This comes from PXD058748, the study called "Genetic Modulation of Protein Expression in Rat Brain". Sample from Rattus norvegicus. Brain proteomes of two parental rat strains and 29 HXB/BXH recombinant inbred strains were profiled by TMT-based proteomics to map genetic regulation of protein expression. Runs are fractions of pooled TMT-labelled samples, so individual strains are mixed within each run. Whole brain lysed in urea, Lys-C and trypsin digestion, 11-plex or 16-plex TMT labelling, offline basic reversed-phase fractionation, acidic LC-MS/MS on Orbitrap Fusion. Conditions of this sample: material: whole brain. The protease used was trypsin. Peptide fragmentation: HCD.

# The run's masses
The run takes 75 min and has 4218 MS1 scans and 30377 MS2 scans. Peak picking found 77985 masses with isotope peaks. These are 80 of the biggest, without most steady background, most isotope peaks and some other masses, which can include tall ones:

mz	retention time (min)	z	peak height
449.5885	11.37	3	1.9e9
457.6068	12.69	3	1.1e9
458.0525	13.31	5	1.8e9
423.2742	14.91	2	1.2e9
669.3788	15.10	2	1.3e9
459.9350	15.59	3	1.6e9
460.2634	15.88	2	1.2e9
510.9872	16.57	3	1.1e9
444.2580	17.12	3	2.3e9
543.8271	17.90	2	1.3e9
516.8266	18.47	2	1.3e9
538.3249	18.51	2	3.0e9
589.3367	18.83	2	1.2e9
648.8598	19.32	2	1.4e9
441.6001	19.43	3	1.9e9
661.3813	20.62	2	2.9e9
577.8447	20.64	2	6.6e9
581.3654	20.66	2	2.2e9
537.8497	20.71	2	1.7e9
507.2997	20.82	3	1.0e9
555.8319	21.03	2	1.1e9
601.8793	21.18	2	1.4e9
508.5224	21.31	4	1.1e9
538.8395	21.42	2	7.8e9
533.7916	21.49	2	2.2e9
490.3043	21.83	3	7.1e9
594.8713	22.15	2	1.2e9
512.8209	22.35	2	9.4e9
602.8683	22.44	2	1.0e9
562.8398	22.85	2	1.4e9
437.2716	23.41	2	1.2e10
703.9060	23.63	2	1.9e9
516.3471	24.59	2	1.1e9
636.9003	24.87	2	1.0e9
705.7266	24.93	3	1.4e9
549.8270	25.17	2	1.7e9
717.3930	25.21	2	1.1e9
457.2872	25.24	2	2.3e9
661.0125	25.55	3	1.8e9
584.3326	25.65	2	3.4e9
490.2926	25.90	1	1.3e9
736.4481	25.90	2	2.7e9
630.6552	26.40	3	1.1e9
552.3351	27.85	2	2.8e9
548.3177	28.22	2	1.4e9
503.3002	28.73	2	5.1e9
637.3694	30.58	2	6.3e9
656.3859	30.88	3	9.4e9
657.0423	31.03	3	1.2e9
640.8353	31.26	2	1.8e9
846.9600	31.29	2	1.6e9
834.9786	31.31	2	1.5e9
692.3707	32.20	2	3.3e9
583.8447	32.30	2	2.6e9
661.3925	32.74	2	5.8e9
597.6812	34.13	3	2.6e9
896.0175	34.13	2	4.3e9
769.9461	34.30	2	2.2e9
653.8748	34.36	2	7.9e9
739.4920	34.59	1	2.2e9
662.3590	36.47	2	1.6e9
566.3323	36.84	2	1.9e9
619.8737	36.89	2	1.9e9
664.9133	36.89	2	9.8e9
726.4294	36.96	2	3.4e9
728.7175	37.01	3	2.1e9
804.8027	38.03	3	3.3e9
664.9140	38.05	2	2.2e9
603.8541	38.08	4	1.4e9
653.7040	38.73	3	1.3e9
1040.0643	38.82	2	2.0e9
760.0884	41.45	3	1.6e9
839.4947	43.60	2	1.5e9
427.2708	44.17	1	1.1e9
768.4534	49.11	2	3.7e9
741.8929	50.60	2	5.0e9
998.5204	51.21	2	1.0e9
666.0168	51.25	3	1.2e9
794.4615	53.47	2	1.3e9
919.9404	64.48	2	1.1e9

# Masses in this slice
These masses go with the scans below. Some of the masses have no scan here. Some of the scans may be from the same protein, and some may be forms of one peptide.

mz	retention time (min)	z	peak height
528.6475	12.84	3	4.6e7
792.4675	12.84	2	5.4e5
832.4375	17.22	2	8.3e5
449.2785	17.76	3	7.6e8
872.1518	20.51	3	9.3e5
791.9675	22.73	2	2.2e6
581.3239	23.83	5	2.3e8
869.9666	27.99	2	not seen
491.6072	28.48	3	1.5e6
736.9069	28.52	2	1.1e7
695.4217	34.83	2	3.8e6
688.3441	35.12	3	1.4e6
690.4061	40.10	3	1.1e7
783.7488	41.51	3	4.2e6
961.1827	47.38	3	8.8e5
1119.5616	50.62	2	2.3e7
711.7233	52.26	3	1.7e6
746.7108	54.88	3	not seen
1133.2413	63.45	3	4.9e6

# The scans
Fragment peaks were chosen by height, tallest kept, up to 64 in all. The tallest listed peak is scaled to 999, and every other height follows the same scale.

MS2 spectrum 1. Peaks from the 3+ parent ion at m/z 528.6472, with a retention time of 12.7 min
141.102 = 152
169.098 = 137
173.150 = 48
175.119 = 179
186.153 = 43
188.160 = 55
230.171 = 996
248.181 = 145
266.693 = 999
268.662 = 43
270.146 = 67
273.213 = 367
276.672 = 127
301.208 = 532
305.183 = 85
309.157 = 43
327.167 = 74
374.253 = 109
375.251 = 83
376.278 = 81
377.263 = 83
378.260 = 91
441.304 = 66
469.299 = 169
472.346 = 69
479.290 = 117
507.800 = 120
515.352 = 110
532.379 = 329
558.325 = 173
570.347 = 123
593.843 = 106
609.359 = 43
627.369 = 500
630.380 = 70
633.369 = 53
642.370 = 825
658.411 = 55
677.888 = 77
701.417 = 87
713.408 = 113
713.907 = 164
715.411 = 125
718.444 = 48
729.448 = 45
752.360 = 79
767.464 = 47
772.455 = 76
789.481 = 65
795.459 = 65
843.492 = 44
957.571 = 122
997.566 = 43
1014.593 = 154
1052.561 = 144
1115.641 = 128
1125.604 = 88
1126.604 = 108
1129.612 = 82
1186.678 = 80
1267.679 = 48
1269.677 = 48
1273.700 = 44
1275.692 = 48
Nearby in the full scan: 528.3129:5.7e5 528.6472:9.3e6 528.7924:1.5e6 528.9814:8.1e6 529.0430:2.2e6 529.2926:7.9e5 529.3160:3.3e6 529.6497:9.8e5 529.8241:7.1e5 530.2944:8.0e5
Ranked matches:
1. [TMT6plex]-APATGPAAADK[TMT6plex]R 0.99
From: Potassium/sodium hyperpolarization-activated cyclic nucleotide-gated channel 1 (Hcn1, Q9JKB0)
Marked peaks:
  141.102 int(PA-CO)
  169.098 int(PA)
  175.119 y(1)
  230.171 cleaved tag
  266.693 y(2) 2+
  270.146 int(PAT)
  273.213 a(1)
  301.208 b(1)
  327.167 int(PATG)
  441.304 a(3)
  469.299 b(3)
  479.290 y(7) 2+
  507.800 y(8) 2+
  515.352 y(2)-NH3
  532.379 y(2)
  558.325 y(9) 2+
  570.347 b(4)
  593.843 y(10) 2+
  609.359 b(5)-H2O
  627.369 b(5)
  630.380 y(3)-NH3
  633.369 y(11)-H2O 2+
  642.370 y(11) 2+
  701.417 y(4)-NH3
  718.444 y(4)
  767.464 a(7)
  772.455 y(5)-NH3
  789.481 y(5)
  795.459 b(7)
  843.492 y(6)-NH3
  957.571 y(7)
  997.566 y(8)-NH3
  1014.593 y(8)
  1052.561 b(10)
  1115.641 y(9)
  1186.678 y(10)

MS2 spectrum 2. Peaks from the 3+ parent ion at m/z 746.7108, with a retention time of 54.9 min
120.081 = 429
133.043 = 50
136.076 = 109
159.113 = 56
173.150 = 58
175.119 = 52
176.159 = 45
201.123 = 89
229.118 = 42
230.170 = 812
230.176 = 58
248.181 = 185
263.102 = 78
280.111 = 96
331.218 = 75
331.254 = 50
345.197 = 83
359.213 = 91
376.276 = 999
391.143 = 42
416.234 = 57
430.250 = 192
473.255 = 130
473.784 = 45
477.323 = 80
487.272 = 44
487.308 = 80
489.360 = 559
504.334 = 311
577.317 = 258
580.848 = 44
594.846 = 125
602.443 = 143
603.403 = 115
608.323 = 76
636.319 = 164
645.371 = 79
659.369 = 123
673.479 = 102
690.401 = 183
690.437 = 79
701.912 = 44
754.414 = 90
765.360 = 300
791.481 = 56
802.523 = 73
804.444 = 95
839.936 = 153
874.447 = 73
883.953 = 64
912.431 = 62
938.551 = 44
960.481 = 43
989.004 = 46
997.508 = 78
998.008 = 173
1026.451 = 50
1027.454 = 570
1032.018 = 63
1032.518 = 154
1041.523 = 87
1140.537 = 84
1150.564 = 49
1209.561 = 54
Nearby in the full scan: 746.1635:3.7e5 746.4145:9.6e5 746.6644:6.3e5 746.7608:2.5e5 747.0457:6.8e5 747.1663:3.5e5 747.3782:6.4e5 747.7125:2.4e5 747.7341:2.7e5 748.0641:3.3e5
Ranked matches:
1. [TMT6plex]-DAGYEFDIC[Carbamidomethyl]FTSVQK[TMT6plex] 0.99
From: Phosphoglycerate mutase 1 (Pgam1, P25113)
Marked peaks:
  120.081 imm. F
  133.043 imm. C(cam)
  136.076 imm. Y
  201.123 int(DI-CO)
  229.118 int(DI)
  230.170 cleaved tag
  263.102 int(FD)
  345.197 b(1)
  376.276 y(1)
  416.234 b(2)
  473.255 b(3)
  487.308 y(2)-NH3
  504.334 y(2)
  603.403 y(3)
  608.323 a(4)
  636.319 b(4)
  690.437 y(4)
  765.360 b(5)
  791.481 y(5)
  912.431 b(6)
  938.551 y(6)
  1027.454 b(7)
  1140.537 b(8)

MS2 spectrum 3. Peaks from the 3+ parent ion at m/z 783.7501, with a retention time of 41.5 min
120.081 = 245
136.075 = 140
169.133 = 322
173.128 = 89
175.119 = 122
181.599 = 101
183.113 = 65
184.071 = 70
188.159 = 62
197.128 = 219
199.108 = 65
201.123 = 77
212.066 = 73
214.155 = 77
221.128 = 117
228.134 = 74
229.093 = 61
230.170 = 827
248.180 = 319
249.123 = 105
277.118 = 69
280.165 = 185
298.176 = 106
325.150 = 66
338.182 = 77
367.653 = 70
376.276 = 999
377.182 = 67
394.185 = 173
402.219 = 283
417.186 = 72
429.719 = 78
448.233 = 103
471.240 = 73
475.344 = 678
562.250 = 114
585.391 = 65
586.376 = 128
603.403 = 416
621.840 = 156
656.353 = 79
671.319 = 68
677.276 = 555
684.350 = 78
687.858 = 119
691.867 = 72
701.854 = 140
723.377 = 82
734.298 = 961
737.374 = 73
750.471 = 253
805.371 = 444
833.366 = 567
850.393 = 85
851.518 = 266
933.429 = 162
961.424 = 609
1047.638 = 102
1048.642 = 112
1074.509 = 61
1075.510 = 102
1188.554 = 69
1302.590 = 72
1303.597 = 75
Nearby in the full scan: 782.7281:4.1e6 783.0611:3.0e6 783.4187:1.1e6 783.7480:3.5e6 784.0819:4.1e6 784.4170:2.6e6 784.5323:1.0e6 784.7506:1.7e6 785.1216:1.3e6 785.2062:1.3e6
Ranked matches:
1. [TMT6plex]-GDC[Carbamidomethyl]DGVQINNPVTFQVK[TMT6plex] 0.99
From: Integrin beta (Itgb2, A0A9K3Y824)
Marked peaks:
  120.081 imm. F
  169.133 int(PV-CO)
  173.128 int(VT-CO)
  183.113 int(VT-H2O)
  197.128 int(PV)
  201.123 int(VT)
  221.128 int(TF-CO)
  228.134 int(VQ)
  229.093 int(NN)
  230.170 cleaved tag
  249.123 int(TF)
  280.165 int(PVT-H2O)
  298.176 int(PVT)
  376.276 y(1)
  377.182 int(TFQ)
  402.219 b(2)
  475.344 y(2)
  562.250 b(3)
  585.391 y(3)-H2O
  586.376 y(3)-NH3
  603.403 y(3)
  677.276 b(4)
  734.298 b(5)
  750.471 y(4)
  805.371 a(6)
  833.366 b(6)
  851.518 y(5)
  933.429 a(7)
  961.424 b(7)
  1047.638 y(7)
  1048.642 y(7) isotope
  1074.509 b(8)
  1188.554 b(9)
  1302.590 b(10)
  1303.597 b(10) isotope

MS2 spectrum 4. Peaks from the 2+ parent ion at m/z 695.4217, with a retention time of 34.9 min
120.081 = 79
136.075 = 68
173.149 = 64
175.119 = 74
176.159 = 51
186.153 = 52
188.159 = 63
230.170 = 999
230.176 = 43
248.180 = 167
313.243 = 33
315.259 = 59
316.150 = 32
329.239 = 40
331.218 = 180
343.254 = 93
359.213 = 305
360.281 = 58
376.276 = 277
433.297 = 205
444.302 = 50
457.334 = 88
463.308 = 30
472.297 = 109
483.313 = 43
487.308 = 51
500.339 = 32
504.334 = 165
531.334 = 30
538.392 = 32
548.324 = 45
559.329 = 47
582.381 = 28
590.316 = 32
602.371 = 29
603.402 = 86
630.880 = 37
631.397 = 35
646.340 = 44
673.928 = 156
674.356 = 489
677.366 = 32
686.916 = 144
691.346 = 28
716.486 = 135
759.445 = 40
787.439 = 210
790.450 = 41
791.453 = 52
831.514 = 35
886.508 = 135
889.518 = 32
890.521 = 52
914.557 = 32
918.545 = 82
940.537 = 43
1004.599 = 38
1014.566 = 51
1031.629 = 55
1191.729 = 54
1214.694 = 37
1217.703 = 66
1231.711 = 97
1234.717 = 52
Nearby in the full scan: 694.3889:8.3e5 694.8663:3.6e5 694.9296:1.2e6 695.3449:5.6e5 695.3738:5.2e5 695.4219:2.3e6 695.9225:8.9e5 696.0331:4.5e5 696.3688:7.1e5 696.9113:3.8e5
Ranked matches:
1. [TMT6plex]-EISDLVQK[TMT6plex] 0.99
From: Ring finger protein 149 (Rnf149, D3ZI66)
Marked peaks:
  230.170 cleaved tag
  316.150 int(ISD)
  331.218 a(1)
  359.213 b(1)
  376.276 y(1)
  444.302 a(2)
  472.297 b(2)
  487.308 y(2)-NH3
  504.334 y(2)
  531.334 a(3)
  559.329 b(3)
  603.402 y(3)
  674.356 b(4)
  716.486 y(4)
  759.445 a(5)
  787.439 b(5)
  831.514 y(5)
  886.508 b(6)
  918.545 y(6)
  1014.566 b(7)
  1031.629 y(7)

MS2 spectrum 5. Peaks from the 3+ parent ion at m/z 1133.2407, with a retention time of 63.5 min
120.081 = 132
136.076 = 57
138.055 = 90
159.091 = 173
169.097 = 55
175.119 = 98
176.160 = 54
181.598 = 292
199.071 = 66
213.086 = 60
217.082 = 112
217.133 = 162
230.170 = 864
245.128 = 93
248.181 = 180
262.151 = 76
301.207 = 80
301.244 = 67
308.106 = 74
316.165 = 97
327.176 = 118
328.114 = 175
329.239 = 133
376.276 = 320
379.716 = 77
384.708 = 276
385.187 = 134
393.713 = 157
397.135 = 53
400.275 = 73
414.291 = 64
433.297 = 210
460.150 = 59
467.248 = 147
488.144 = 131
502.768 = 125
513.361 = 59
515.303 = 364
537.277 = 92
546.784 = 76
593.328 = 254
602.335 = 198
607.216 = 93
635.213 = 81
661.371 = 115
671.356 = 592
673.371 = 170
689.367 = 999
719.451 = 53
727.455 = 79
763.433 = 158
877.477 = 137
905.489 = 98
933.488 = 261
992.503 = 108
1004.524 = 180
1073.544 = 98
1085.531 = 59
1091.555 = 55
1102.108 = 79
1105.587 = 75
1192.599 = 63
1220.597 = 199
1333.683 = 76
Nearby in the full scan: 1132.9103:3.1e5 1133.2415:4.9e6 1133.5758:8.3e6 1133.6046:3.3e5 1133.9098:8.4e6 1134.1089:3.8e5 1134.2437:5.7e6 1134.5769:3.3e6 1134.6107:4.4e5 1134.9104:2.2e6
Ranked matches:
1. [TMT6plex]-VADSSPFASELLIPDDC[Carbamidomethyl]FVLDNGLC[Carbamidomethyl]GK[TMT6plex] 0.99
From: Macrophage-capping protein (Capg, Q6AYC4)
Marked peaks:
  120.081 imm. F
  199.071 int(SE-H2O)
  213.086 int(PD)
  217.082 int(SE)
  217.133 int(PF-CO)
  230.170 cleaved tag
  245.128 int(PF)
  301.244 a(1)
  308.106 int(C[Carbamidomethyl]F)
  316.165 int(PFA)
  328.114 int(PDD)
  329.239 b(1)
  376.276 y(1)
  400.275 b(2)
  433.297 y(2)
  488.144 int(PDDC[Carbamidomethyl])
  515.303 b(3)
  593.328 y(3)
  602.335 b(4)
  635.213 int(PDDC[Carbamidomethyl]F)
  661.371 a(5)
  671.356 b(5)-H2O
  689.367 b(5)
  763.433 y(5)
  877.477 y(6)
  905.489 a(7)
  933.488 b(7)
  992.503 y(7)
  1004.524 b(8)
  1073.544 b(9)-H2O
  1091.555 b(9)
  1105.587 y(8)
  1192.599 a(10)
  1220.597 b(10)
  1333.683 b(11)

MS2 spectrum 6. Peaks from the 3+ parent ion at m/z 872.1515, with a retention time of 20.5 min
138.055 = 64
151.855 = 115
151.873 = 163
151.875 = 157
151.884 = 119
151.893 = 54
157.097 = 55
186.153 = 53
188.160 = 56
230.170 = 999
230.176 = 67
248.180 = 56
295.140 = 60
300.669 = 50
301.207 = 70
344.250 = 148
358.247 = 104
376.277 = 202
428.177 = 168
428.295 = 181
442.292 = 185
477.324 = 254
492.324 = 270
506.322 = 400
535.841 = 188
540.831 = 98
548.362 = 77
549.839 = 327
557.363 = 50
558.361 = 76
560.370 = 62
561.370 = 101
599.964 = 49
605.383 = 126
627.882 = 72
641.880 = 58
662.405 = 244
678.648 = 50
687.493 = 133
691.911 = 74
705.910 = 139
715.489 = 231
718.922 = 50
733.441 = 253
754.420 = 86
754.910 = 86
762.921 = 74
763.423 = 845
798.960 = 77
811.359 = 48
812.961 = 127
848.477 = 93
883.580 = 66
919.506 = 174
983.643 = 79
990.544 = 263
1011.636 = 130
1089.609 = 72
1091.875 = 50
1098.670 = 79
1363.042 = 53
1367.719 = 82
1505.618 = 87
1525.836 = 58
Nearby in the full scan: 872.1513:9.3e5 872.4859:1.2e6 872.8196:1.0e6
Ranked matches:
1. [TMT6plex]-AGK[TMT6plex]PAQSPSQDVAGEAGGATK[TMT6plex] 0.99
From: Tyrosine-protein kinase (Q2PYT3)
Marked peaks:
  230.170 cleaved tag
  301.207 b(1)
  358.247 b(3) 2+
  376.277 y(1)
  428.177 int(PSQD)
  442.292 b(5) 2+
  477.324 y(2)
  506.322 b(6) 2+
  540.831 b(7)-H2O 2+
  548.362 y(3)
  549.839 b(7) 2+
  605.383 y(4)
  641.880 b(9) 2+
  662.405 y(5)
  687.493 a(3)
  705.910 b(10) 2+
  715.489 b(3)
  733.441 y(6)
  754.420 b(11)-H2O 2+
  754.910 b(11)-NH3 2+
  763.423 b(11) 2+
  812.961 b(12) 2+
  848.477 b(13) 2+
  883.580 b(5)
  919.506 y(8)
  983.643 a(6)
  990.544 y(9)
  1011.636 b(6)
  1089.609 y(10)
  1098.670 b(7)
  1525.836 b(11)

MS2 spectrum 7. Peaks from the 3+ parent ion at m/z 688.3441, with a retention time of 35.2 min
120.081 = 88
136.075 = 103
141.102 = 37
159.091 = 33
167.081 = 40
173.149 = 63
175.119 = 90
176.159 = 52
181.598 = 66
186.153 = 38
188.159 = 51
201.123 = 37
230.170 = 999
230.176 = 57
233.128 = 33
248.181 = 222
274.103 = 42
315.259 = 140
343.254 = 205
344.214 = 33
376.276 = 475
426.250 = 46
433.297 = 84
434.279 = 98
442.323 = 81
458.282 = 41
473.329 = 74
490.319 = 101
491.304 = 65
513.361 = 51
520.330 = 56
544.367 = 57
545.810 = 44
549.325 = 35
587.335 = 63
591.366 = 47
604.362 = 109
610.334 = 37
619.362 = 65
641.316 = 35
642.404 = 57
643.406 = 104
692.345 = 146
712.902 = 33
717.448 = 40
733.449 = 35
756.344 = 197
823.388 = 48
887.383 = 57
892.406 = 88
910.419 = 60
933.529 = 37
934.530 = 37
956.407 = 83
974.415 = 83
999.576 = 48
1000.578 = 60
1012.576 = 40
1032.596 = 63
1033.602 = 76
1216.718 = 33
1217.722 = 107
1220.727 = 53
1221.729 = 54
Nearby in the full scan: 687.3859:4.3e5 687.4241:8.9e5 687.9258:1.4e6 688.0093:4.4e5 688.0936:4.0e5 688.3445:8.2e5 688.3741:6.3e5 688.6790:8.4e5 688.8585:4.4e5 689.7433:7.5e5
Ranked matches:
1. [TMT6plex]-M[Oxidation]YTDMSVSADLNNK[TMT6plex] 0.99
From: Cullin 2 (Cul2, D4A0H4)
Marked peaks:
  136.075 imm. Y
  230.170 cleaved tag
  274.103 int(SAD)
  376.276 y(1)
  490.319 y(2)
  587.335 y(3)-NH3
  604.362 y(3)
  641.316 b(3)
  692.345 b(4)-CH4SO
  717.448 y(4)
  756.344 b(4)
  823.388 b(5)-CH4SO
  887.383 b(5)
  910.419 b(6)-CH4SO
  956.407 b(6)-H2O
  974.415 b(6)

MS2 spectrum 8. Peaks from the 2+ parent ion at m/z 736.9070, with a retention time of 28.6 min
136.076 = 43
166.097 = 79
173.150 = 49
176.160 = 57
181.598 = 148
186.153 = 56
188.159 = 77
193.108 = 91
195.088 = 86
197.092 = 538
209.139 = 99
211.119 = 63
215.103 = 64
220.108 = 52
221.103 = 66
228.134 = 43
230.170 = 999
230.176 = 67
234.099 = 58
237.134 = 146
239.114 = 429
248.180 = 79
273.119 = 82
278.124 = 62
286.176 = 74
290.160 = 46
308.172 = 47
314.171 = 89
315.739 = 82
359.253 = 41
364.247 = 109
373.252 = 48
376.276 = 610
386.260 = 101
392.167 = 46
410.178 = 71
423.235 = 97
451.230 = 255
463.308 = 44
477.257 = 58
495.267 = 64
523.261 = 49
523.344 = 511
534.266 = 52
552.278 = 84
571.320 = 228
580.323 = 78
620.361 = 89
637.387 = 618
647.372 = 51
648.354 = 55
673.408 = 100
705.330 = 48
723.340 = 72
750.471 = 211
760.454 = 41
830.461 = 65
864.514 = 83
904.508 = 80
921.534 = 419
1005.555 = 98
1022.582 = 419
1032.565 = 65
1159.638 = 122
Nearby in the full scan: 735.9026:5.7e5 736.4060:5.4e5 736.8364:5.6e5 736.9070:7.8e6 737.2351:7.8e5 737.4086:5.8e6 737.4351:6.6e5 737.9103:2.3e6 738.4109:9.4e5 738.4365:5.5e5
Ranked matches:
1. [Acetyl]-TAVHTGNINFK[TMT6plex] 0.99
From: Catenin alpha-1 (Ctnna1, Q5U302)
Marked peaks:
  197.092 b(2)-H2O
  209.139 int(VH-CO)
  211.119 int(HT-CO)
  215.103 b(2)
  221.103 int(HT-H2O)
  228.134 int(NI)
  230.170 cleaved tag
  237.134 int(VH)
  239.114 int(HT)
  273.119 int(TGN)
  286.176 a(3)
  308.172 int(AVH)
  314.171 b(3)
  359.253 y(1)-NH3
  376.276 y(1)
  410.178 int(HTGN)
  423.235 a(4)
  451.230 b(4)
  523.344 y(2)
  534.266 b(5)-H2O
  552.278 b(5)
  571.320 y(8)-H2O 2+
  580.323 y(8) 2+
  620.361 y(3)-NH3
  637.387 y(3)
  705.330 b(7)-H2O
  723.340 b(7)
  750.471 y(4)
  864.514 y(5)
  904.508 y(6)-NH3
  921.534 y(6)
  1005.555 y(7)-NH3
  1022.582 y(7)
  1159.638 y(8)

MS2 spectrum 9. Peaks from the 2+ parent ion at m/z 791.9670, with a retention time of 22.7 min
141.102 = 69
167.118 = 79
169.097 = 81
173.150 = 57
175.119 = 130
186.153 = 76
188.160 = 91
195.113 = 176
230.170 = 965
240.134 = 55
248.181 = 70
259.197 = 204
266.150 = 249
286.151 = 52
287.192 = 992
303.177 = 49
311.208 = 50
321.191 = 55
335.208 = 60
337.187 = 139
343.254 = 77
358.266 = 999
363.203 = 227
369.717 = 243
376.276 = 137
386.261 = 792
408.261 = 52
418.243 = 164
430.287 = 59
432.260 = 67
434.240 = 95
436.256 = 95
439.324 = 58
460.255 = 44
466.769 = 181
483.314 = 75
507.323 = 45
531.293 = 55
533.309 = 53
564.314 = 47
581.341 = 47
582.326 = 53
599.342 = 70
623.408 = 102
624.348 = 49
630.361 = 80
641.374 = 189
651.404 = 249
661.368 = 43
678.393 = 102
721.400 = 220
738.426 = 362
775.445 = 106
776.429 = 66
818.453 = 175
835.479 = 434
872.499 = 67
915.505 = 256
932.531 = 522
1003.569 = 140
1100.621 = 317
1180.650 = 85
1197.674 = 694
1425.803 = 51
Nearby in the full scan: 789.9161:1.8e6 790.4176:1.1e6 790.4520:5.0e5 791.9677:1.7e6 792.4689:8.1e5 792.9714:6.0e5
Ranked matches:
1. [TMT6plex]-GVPPAPPPPAAVQR 0.99
From: Potassium/sodium hyperpolarization-activated cyclic nucleotide-gated channel 1 (Hcn1, Q9JKB0)
Marked peaks:
  141.102 int(PA-CO)
  167.118 int(PP-CO)
  169.097 int(PA)
  175.119 y(1)
  195.113 int(PP)
  230.170 cleaved tag
  240.134 int(PAA)
  259.197 a(1)
  266.150 int(PPA)
  286.151 y(2)-NH3
  287.192 b(1)
  303.177 y(2)
  337.187 int(PPAA)
  358.266 a(2)
  363.203 int(PPAP)
  369.717 y(7) 2+
  386.261 b(2)
  418.243 y(8) 2+
  434.240 int(PPPAA)
  436.256 int(PPAAV)
  460.255 int(PPAPP)
  466.769 y(9) 2+
  483.314 b(3)
  531.293 int(PPPPAA)
  533.309 int(PPPAAV)
  564.314 int(PPAAVQ)
  599.342 y(12) 2+
  623.408 a(5)
  624.348 y(6)-NH3
  641.374 y(6)
  651.404 b(5)
  721.400 y(7)-NH3
  738.426 y(7)
  818.453 y(8)-NH3
  835.479 y(8)
  915.505 y(9)-NH3
  932.531 y(9)
  1003.569 y(10)
  1100.621 y(11)
  1180.650 y(12)-NH3
  1197.674 y(12)

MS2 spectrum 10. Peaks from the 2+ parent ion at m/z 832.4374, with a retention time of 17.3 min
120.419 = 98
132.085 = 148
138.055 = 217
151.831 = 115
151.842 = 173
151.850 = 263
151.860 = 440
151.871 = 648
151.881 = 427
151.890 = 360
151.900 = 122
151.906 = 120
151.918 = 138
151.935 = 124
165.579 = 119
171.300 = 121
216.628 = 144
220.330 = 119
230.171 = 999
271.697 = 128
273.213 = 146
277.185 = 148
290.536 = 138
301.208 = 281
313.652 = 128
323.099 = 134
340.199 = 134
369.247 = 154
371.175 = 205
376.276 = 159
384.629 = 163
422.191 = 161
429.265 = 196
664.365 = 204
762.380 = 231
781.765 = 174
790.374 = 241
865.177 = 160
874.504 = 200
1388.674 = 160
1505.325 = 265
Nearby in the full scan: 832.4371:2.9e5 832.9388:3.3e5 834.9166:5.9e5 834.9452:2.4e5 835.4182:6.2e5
Ranked matches:
1. [TMT6plex]-AQNSC[Carbamidomethyl]PIC[Carbamidomethyl]QK[TMT6plex] 0.70
From: Sal-like protein 2 (Sall2, D4ADE6), if the peptide is right
Marked peaks:
  230.171 cleaved tag
  273.213 a(1)
  301.208 b(1)
  376.276 y(1)
  429.265 b(2)
  664.365 y(3)
  762.380 a(5)
  790.374 b(5)
  874.504 y(5)

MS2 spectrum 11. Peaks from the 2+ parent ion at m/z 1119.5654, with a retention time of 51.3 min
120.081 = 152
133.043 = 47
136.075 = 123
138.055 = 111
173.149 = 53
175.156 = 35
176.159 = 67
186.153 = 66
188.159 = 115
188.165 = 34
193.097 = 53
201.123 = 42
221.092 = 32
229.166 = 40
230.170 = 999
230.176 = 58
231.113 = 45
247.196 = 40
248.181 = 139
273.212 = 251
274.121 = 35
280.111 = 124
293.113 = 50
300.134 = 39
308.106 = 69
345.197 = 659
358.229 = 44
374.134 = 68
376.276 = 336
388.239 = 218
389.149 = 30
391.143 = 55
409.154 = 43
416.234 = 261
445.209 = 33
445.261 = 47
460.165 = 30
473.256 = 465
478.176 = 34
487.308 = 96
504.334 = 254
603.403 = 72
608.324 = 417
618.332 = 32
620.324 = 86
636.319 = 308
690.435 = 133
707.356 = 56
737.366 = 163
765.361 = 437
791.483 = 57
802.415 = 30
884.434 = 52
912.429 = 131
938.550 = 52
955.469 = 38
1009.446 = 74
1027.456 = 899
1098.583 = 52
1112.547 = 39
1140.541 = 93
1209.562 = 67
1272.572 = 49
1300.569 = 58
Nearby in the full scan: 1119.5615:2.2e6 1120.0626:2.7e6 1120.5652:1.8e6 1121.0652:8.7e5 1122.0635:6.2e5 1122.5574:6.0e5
The same neutral mass as scan 2, at another charge, but 4 min earlier. Recurring here: scan 2's b(7), b(8), y(1), y(2), y(3), y(4), y(5) and y(6).
Ranked matches:
1. [TMT6plex]-DAGYEFDIC[Carbamidomethyl]FTSVQK[TMT6plex] 0.99
From: Phosphoglycerate mutase 1 (Pgam1, P25113)
Marked peaks:
  120.081 imm. F
  133.043 imm. C(cam)
  136.075 imm. Y
  193.097 int(GY-CO)
  221.092 int(GY)
  230.170 cleaved tag
  274.121 int(IC[Carbamidomethyl])
  280.111 int(C[Carbamidomethyl]F-CO)
  293.113 int(YE)
  308.106 int(C[Carbamidomethyl]F)
  345.197 b(1)
  376.276 y(1)
  388.239 a(2)
  389.149 int(DIC[Carbamidomethyl])
  391.143 int(C[Carbamidomethyl]FT-H2O)
  409.154 int(C[Carbamidomethyl]FT)
  416.234 b(2)
  445.261 a(3)
  473.256 b(3)
  487.308 y(2)-NH3
  504.334 y(2)
  603.403 y(3)
  608.324 a(4)
  636.319 b(4)
  690.435 y(4)
  737.366 a(5)
  765.361 b(5)
  791.483 y(5)
  884.434 a(6)
  912.429 b(6)
  938.550 y(6)
  1009.446 b(7)-H2O
  1027.456 b(7)
  1098.583 y(7)
  1112.547 a(8)
  1140.541 b(8)
  1272.572 a(9)
  1300.569 b(9)

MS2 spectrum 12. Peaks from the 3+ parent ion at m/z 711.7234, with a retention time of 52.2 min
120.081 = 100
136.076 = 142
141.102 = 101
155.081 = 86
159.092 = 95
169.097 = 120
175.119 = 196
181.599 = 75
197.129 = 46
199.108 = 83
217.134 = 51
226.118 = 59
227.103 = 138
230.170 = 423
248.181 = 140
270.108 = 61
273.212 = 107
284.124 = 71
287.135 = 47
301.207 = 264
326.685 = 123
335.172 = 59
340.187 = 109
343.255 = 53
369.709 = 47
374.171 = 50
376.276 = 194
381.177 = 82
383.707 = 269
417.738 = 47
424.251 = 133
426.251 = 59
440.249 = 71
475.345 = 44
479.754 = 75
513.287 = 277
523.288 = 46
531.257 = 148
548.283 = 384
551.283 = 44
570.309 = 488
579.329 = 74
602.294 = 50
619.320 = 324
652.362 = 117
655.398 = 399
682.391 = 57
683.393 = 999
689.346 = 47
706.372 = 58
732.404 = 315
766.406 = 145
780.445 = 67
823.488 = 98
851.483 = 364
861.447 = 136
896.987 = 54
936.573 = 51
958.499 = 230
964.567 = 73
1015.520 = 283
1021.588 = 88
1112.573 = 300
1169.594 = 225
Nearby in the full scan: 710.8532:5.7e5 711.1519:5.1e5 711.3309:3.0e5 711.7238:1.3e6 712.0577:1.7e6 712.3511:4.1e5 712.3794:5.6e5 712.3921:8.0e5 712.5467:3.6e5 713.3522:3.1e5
Ranked matches:
1. [TMT6plex]-APDGLPALGPGPELAPFER 0.99
From: Mannosidase, endo-alpha-like (Maneal, F1M1G2)
Marked peaks:
  120.081 imm. F
  141.102 int(PA-CO)
  155.081 int(GP)
  169.097 int(PA)
  175.119 y(1)
  199.108 int(PE-CO)
  226.118 y(3) 2+
  227.103 int(PE)
  230.170 cleaved tag
  270.108 int(PDG)
  273.212 a(1)
  284.124 int(GPE)
  287.135 y(2)-NH3
  301.207 b(1)
  340.187 int(PEL)
  374.171 int(PFE)
  381.177 int(PGPE)
  479.754 y(8) 2+
  513.287 b(3)
  531.257 y(4)-NH3
  548.283 y(4)
  551.283 int(PDGLPA)
  570.309 b(4)
  602.294 y(5)-NH3
  619.320 y(5)
  655.398 a(5)
  683.393 b(5)
  732.404 y(6)
  780.445 b(6)
  823.488 a(7)
  851.483 b(7)
  861.447 y(7)
  936.573 a(8)
  958.499 y(8)
  964.567 b(8)
  1015.520 y(9)
  1021.588 b(9)
  1112.573 y(10)
  1169.594 y(11)

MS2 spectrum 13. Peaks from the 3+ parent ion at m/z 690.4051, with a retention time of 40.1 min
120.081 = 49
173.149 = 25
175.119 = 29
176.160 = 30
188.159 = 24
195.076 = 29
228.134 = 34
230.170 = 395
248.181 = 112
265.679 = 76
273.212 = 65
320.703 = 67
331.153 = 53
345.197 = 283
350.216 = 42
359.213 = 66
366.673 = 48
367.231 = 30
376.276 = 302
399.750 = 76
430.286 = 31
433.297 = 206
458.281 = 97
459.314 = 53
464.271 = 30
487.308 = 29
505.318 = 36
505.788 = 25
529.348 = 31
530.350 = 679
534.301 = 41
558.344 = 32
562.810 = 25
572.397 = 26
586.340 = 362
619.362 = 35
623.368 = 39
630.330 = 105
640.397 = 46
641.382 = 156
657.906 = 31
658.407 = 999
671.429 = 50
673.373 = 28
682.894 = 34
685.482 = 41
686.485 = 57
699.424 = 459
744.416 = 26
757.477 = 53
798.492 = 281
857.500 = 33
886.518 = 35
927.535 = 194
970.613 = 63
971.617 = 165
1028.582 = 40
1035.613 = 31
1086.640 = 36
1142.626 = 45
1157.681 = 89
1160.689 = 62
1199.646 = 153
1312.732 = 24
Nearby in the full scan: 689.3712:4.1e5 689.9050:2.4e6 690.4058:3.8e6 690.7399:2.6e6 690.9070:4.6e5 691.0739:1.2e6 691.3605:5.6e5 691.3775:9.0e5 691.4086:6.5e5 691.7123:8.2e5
Ranked matches:
1. [TMT6plex]-EVQLVETGGGLVQPGK[TMT6plex] 0.99
From: Ig-like domain-containing protein (A0ABK0LW85)
Marked peaks:
  228.134 int(VQ)
  230.170 cleaved tag
  265.679 y(3) 2+
  359.213 b(1)
  376.276 y(1)
  430.286 a(2)
  433.297 y(2)
  458.281 b(2)
  530.350 y(3)
  558.344 a(3)
  586.340 b(3)
  640.397 y(4)-H2O
  641.382 y(4)-NH3
  658.407 y(4)
  671.429 a(4)
  699.424 b(4)
  757.477 y(5)
  798.492 b(5)
  927.535 b(6)
  1028.582 b(7)
  1142.626 b(9)
  1199.646 b(10)
  1312.732 b(11)

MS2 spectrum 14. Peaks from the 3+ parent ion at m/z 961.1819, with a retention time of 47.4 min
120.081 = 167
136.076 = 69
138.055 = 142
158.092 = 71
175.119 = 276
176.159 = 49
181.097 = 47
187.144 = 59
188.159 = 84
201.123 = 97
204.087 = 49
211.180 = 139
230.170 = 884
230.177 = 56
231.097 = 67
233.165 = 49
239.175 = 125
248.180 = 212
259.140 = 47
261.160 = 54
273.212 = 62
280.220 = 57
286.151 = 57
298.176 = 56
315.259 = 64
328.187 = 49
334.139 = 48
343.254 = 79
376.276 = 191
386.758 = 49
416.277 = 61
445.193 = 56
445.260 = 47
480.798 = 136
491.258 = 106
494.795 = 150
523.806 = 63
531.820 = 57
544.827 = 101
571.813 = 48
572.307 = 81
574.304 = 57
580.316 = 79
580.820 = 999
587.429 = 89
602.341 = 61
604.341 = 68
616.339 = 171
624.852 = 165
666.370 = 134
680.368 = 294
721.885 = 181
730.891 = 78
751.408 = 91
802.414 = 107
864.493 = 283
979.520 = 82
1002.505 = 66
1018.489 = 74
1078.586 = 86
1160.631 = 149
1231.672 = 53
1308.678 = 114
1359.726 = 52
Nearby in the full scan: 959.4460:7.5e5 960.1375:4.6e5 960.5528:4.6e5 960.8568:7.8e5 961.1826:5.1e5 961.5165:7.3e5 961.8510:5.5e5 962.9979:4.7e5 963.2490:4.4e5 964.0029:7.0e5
Ranked matches:
1. [TMT6plex]-K[TMT6plex]ANSEGDAQTLTEVDLFISTQR 0.99
From: Amyloid-beta A4 precursor protein-binding family A member 2 (Apba2, O35431)
Marked peaks:
  120.081 imm. F
  158.092 y(1)-NH3
  175.119 y(1)
  201.123 int(IS)
  230.170 cleaved tag
  231.097 int(TE)
  233.165 int(LF-CO)
  261.160 int(LF)
  286.151 y(2)-NH3
  328.187 int(VDL)
  386.758 b(3) 2+
  445.193 int(TEVD)
  491.258 y(4)
  494.795 b(5) 2+
  571.813 b(7)-H2O 2+
  572.307 b(7)-NH3 2+
  580.820 b(7) 2+
  587.429 b(1)
  604.341 y(5)
  616.339 b(8) 2+
  680.368 b(9) 2+
  721.885 b(10)-H2O 2+
  730.891 b(10) 2+
  751.408 y(6)
  864.493 y(7)
  979.520 y(8)
  1078.586 y(9)
  1160.631 b(7)
  1231.672 b(8)
  1308.678 y(11)
  1359.726 b(9)

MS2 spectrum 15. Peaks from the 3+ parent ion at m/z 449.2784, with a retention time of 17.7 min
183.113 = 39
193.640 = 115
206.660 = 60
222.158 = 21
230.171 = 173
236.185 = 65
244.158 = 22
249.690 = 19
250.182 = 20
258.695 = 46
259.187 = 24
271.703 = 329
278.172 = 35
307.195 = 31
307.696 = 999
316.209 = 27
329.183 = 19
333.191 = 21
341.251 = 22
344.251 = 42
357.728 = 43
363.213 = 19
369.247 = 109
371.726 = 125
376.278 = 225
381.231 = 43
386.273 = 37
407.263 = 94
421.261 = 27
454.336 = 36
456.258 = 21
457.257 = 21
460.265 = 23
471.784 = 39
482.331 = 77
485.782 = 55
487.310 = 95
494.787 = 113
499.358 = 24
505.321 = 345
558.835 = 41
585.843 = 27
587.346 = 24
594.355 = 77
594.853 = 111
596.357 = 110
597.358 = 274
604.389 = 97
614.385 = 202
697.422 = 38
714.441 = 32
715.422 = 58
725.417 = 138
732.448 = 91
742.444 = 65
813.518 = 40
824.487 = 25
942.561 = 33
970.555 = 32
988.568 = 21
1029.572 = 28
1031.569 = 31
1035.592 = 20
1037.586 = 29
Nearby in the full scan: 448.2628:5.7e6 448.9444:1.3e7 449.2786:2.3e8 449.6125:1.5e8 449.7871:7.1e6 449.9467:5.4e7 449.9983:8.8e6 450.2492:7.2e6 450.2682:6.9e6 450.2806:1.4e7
Ranked matches:
1. [TMT6plex]-RLDQVEK[TMT6plex] 0.99
From: ATP synthase peripheral stalk subunit OSCP, mitochondrial (Atp5po, Q06647)
Marked peaks:
  193.640 b(1) 2+
  230.171 cleaved tag
  244.158 y(2)-H2O 2+
  250.182 b(2) 2+
  307.696 b(3) 2+
  363.213 b(4)-NH3 2+
  371.726 b(4) 2+
  376.278 y(1)
  386.273 b(1)
  421.261 b(5) 2+
  482.331 b(2)-NH3
  485.782 b(6) 2+
  487.310 y(2)-H2O
  499.358 b(2)
  505.321 y(2)
  597.358 b(3)-NH3
  604.389 y(3)
  614.385 b(3)
  714.441 y(4)-H2O
  715.422 y(4)-NH3
  725.417 b(4)-NH3
  732.448 y(4)
  742.444 b(4)
  824.487 b(5)-NH3
  942.561 a(6)
  970.555 b(6)

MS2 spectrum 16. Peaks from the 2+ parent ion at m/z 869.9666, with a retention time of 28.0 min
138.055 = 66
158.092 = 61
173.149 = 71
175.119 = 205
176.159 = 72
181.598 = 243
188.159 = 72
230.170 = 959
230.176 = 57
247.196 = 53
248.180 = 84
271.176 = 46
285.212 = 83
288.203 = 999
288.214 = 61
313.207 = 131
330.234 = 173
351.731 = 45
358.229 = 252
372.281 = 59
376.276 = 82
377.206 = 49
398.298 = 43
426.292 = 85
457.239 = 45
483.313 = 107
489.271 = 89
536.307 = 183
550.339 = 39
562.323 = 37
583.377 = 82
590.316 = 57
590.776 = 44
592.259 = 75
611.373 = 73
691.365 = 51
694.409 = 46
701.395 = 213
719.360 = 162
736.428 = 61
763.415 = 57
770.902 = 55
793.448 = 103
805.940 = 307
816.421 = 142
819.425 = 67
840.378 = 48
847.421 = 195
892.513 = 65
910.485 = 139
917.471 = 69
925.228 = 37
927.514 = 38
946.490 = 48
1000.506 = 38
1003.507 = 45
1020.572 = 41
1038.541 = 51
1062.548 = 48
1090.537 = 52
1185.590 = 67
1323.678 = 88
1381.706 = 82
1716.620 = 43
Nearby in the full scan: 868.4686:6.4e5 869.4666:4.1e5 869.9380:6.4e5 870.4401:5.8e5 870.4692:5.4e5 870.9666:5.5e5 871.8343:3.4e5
Ranked matches:
1. [TMT6plex]-QMTEQVGSIC[Carbamidomethyl]K[TMT6plex] 0.99
From: Nuclear pore complex protein Nup85 (Nup85, Q4QQS8)
Marked peaks:
  230.170 cleaved tag
  330.234 a(1)
  358.229 b(1)
  376.276 y(1)
  489.271 b(2)
  536.307 y(2)
  562.323 a(3)
  590.316 b(3)
  691.365 a(4)
  719.360 b(4)
  736.428 y(4)
  793.448 y(5)
  819.425 a(5)
  847.421 b(5)
  892.513 y(6)
  946.490 b(6)
  1003.507 b(7)
  1020.572 y(7)
  1062.548 a(8)
  1090.537 b(8)
  1381.706 y(10)

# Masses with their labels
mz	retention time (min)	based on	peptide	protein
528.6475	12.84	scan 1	[TMT6plex]-APATGPAAADK[TMT6plex]R	Hcn1
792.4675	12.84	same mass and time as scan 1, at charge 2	[TMT6plex]-APATGPAAADK[TMT6plex]R	Hcn1
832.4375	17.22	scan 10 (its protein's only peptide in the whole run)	[TMT6plex]-AQNSC[Carbamidomethyl]PIC[Carbamidomethyl]QK[TMT6plex] (uncertain)	Sall2, if the peptide is right (rests on one peptide)
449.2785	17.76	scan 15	[TMT6plex]-RLDQVEK[TMT6plex]	Atp5po
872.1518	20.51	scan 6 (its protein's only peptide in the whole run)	[TMT6plex]-AGK[TMT6plex]PAQSPSQDVAGEAGGATK[TMT6plex]	Tyrosine-protein kinase (Q2PYT3) (rests on one peptide)
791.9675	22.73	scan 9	[TMT6plex]-GVPPAPPPPAAVQR	Hcn1
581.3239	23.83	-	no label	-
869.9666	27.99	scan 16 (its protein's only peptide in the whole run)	[TMT6plex]-QMTEQVGSIC[Carbamidomethyl]K[TMT6plex]	Nup85 (rests on one peptide)
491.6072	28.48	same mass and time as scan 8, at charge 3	[Acetyl]-TAVHTGNINFK[TMT6plex]	Ctnna1
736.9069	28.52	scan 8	[Acetyl]-TAVHTGNINFK[TMT6plex]	Ctnna1
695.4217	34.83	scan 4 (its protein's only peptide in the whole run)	[TMT6plex]-EISDLVQK[TMT6plex]	Rnf149 (rests on one peptide)
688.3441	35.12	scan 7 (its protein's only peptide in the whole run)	[TMT6plex]-M[Oxidation]YTDMSVSADLNNK[TMT6plex]	Cul2 (rests on one peptide)
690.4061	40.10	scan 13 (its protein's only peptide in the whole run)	[TMT6plex]-EVQLVETGGGLVQPGK[TMT6plex]	Ig-like domain-containing protein (A0ABK0LW85) (rests on one peptide)
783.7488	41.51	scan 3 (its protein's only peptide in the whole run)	[TMT6plex]-GDC[Carbamidomethyl]DGVQINNPVTFQVK[TMT6plex]	Itgb2 (rests on one peptide)
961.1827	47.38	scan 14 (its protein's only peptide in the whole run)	[TMT6plex]-K[TMT6plex]ANSEGDAQTLTEVDLFISTQR	Apba2 (rests on one peptide)
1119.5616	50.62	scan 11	[TMT6plex]-DAGYEFDIC[Carbamidomethyl]FTSVQK[TMT6plex]	Pgam1
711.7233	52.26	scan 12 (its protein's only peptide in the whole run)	[TMT6plex]-APDGLPALGPGPELAPFER	Maneal (rests on one peptide)
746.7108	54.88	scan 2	[TMT6plex]-DAGYEFDIC[Carbamidomethyl]FTSVQK[TMT6plex]	Pgam1
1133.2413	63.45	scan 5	[TMT6plex]-VADSSPFASELLIPDDC[Carbamidomethyl]FVLDNGLC[Carbamidomethyl]GK[TMT6plex]	Capg

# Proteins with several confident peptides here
- Scans 1 and 9: 2 peptides of Potassium/sodium hyperpolarization-activated cyclic nucleotide-gated channel 1 (Hcn1, Q9JKB0). These scans cover residues 25-36 and 868-881 of its 902 residues.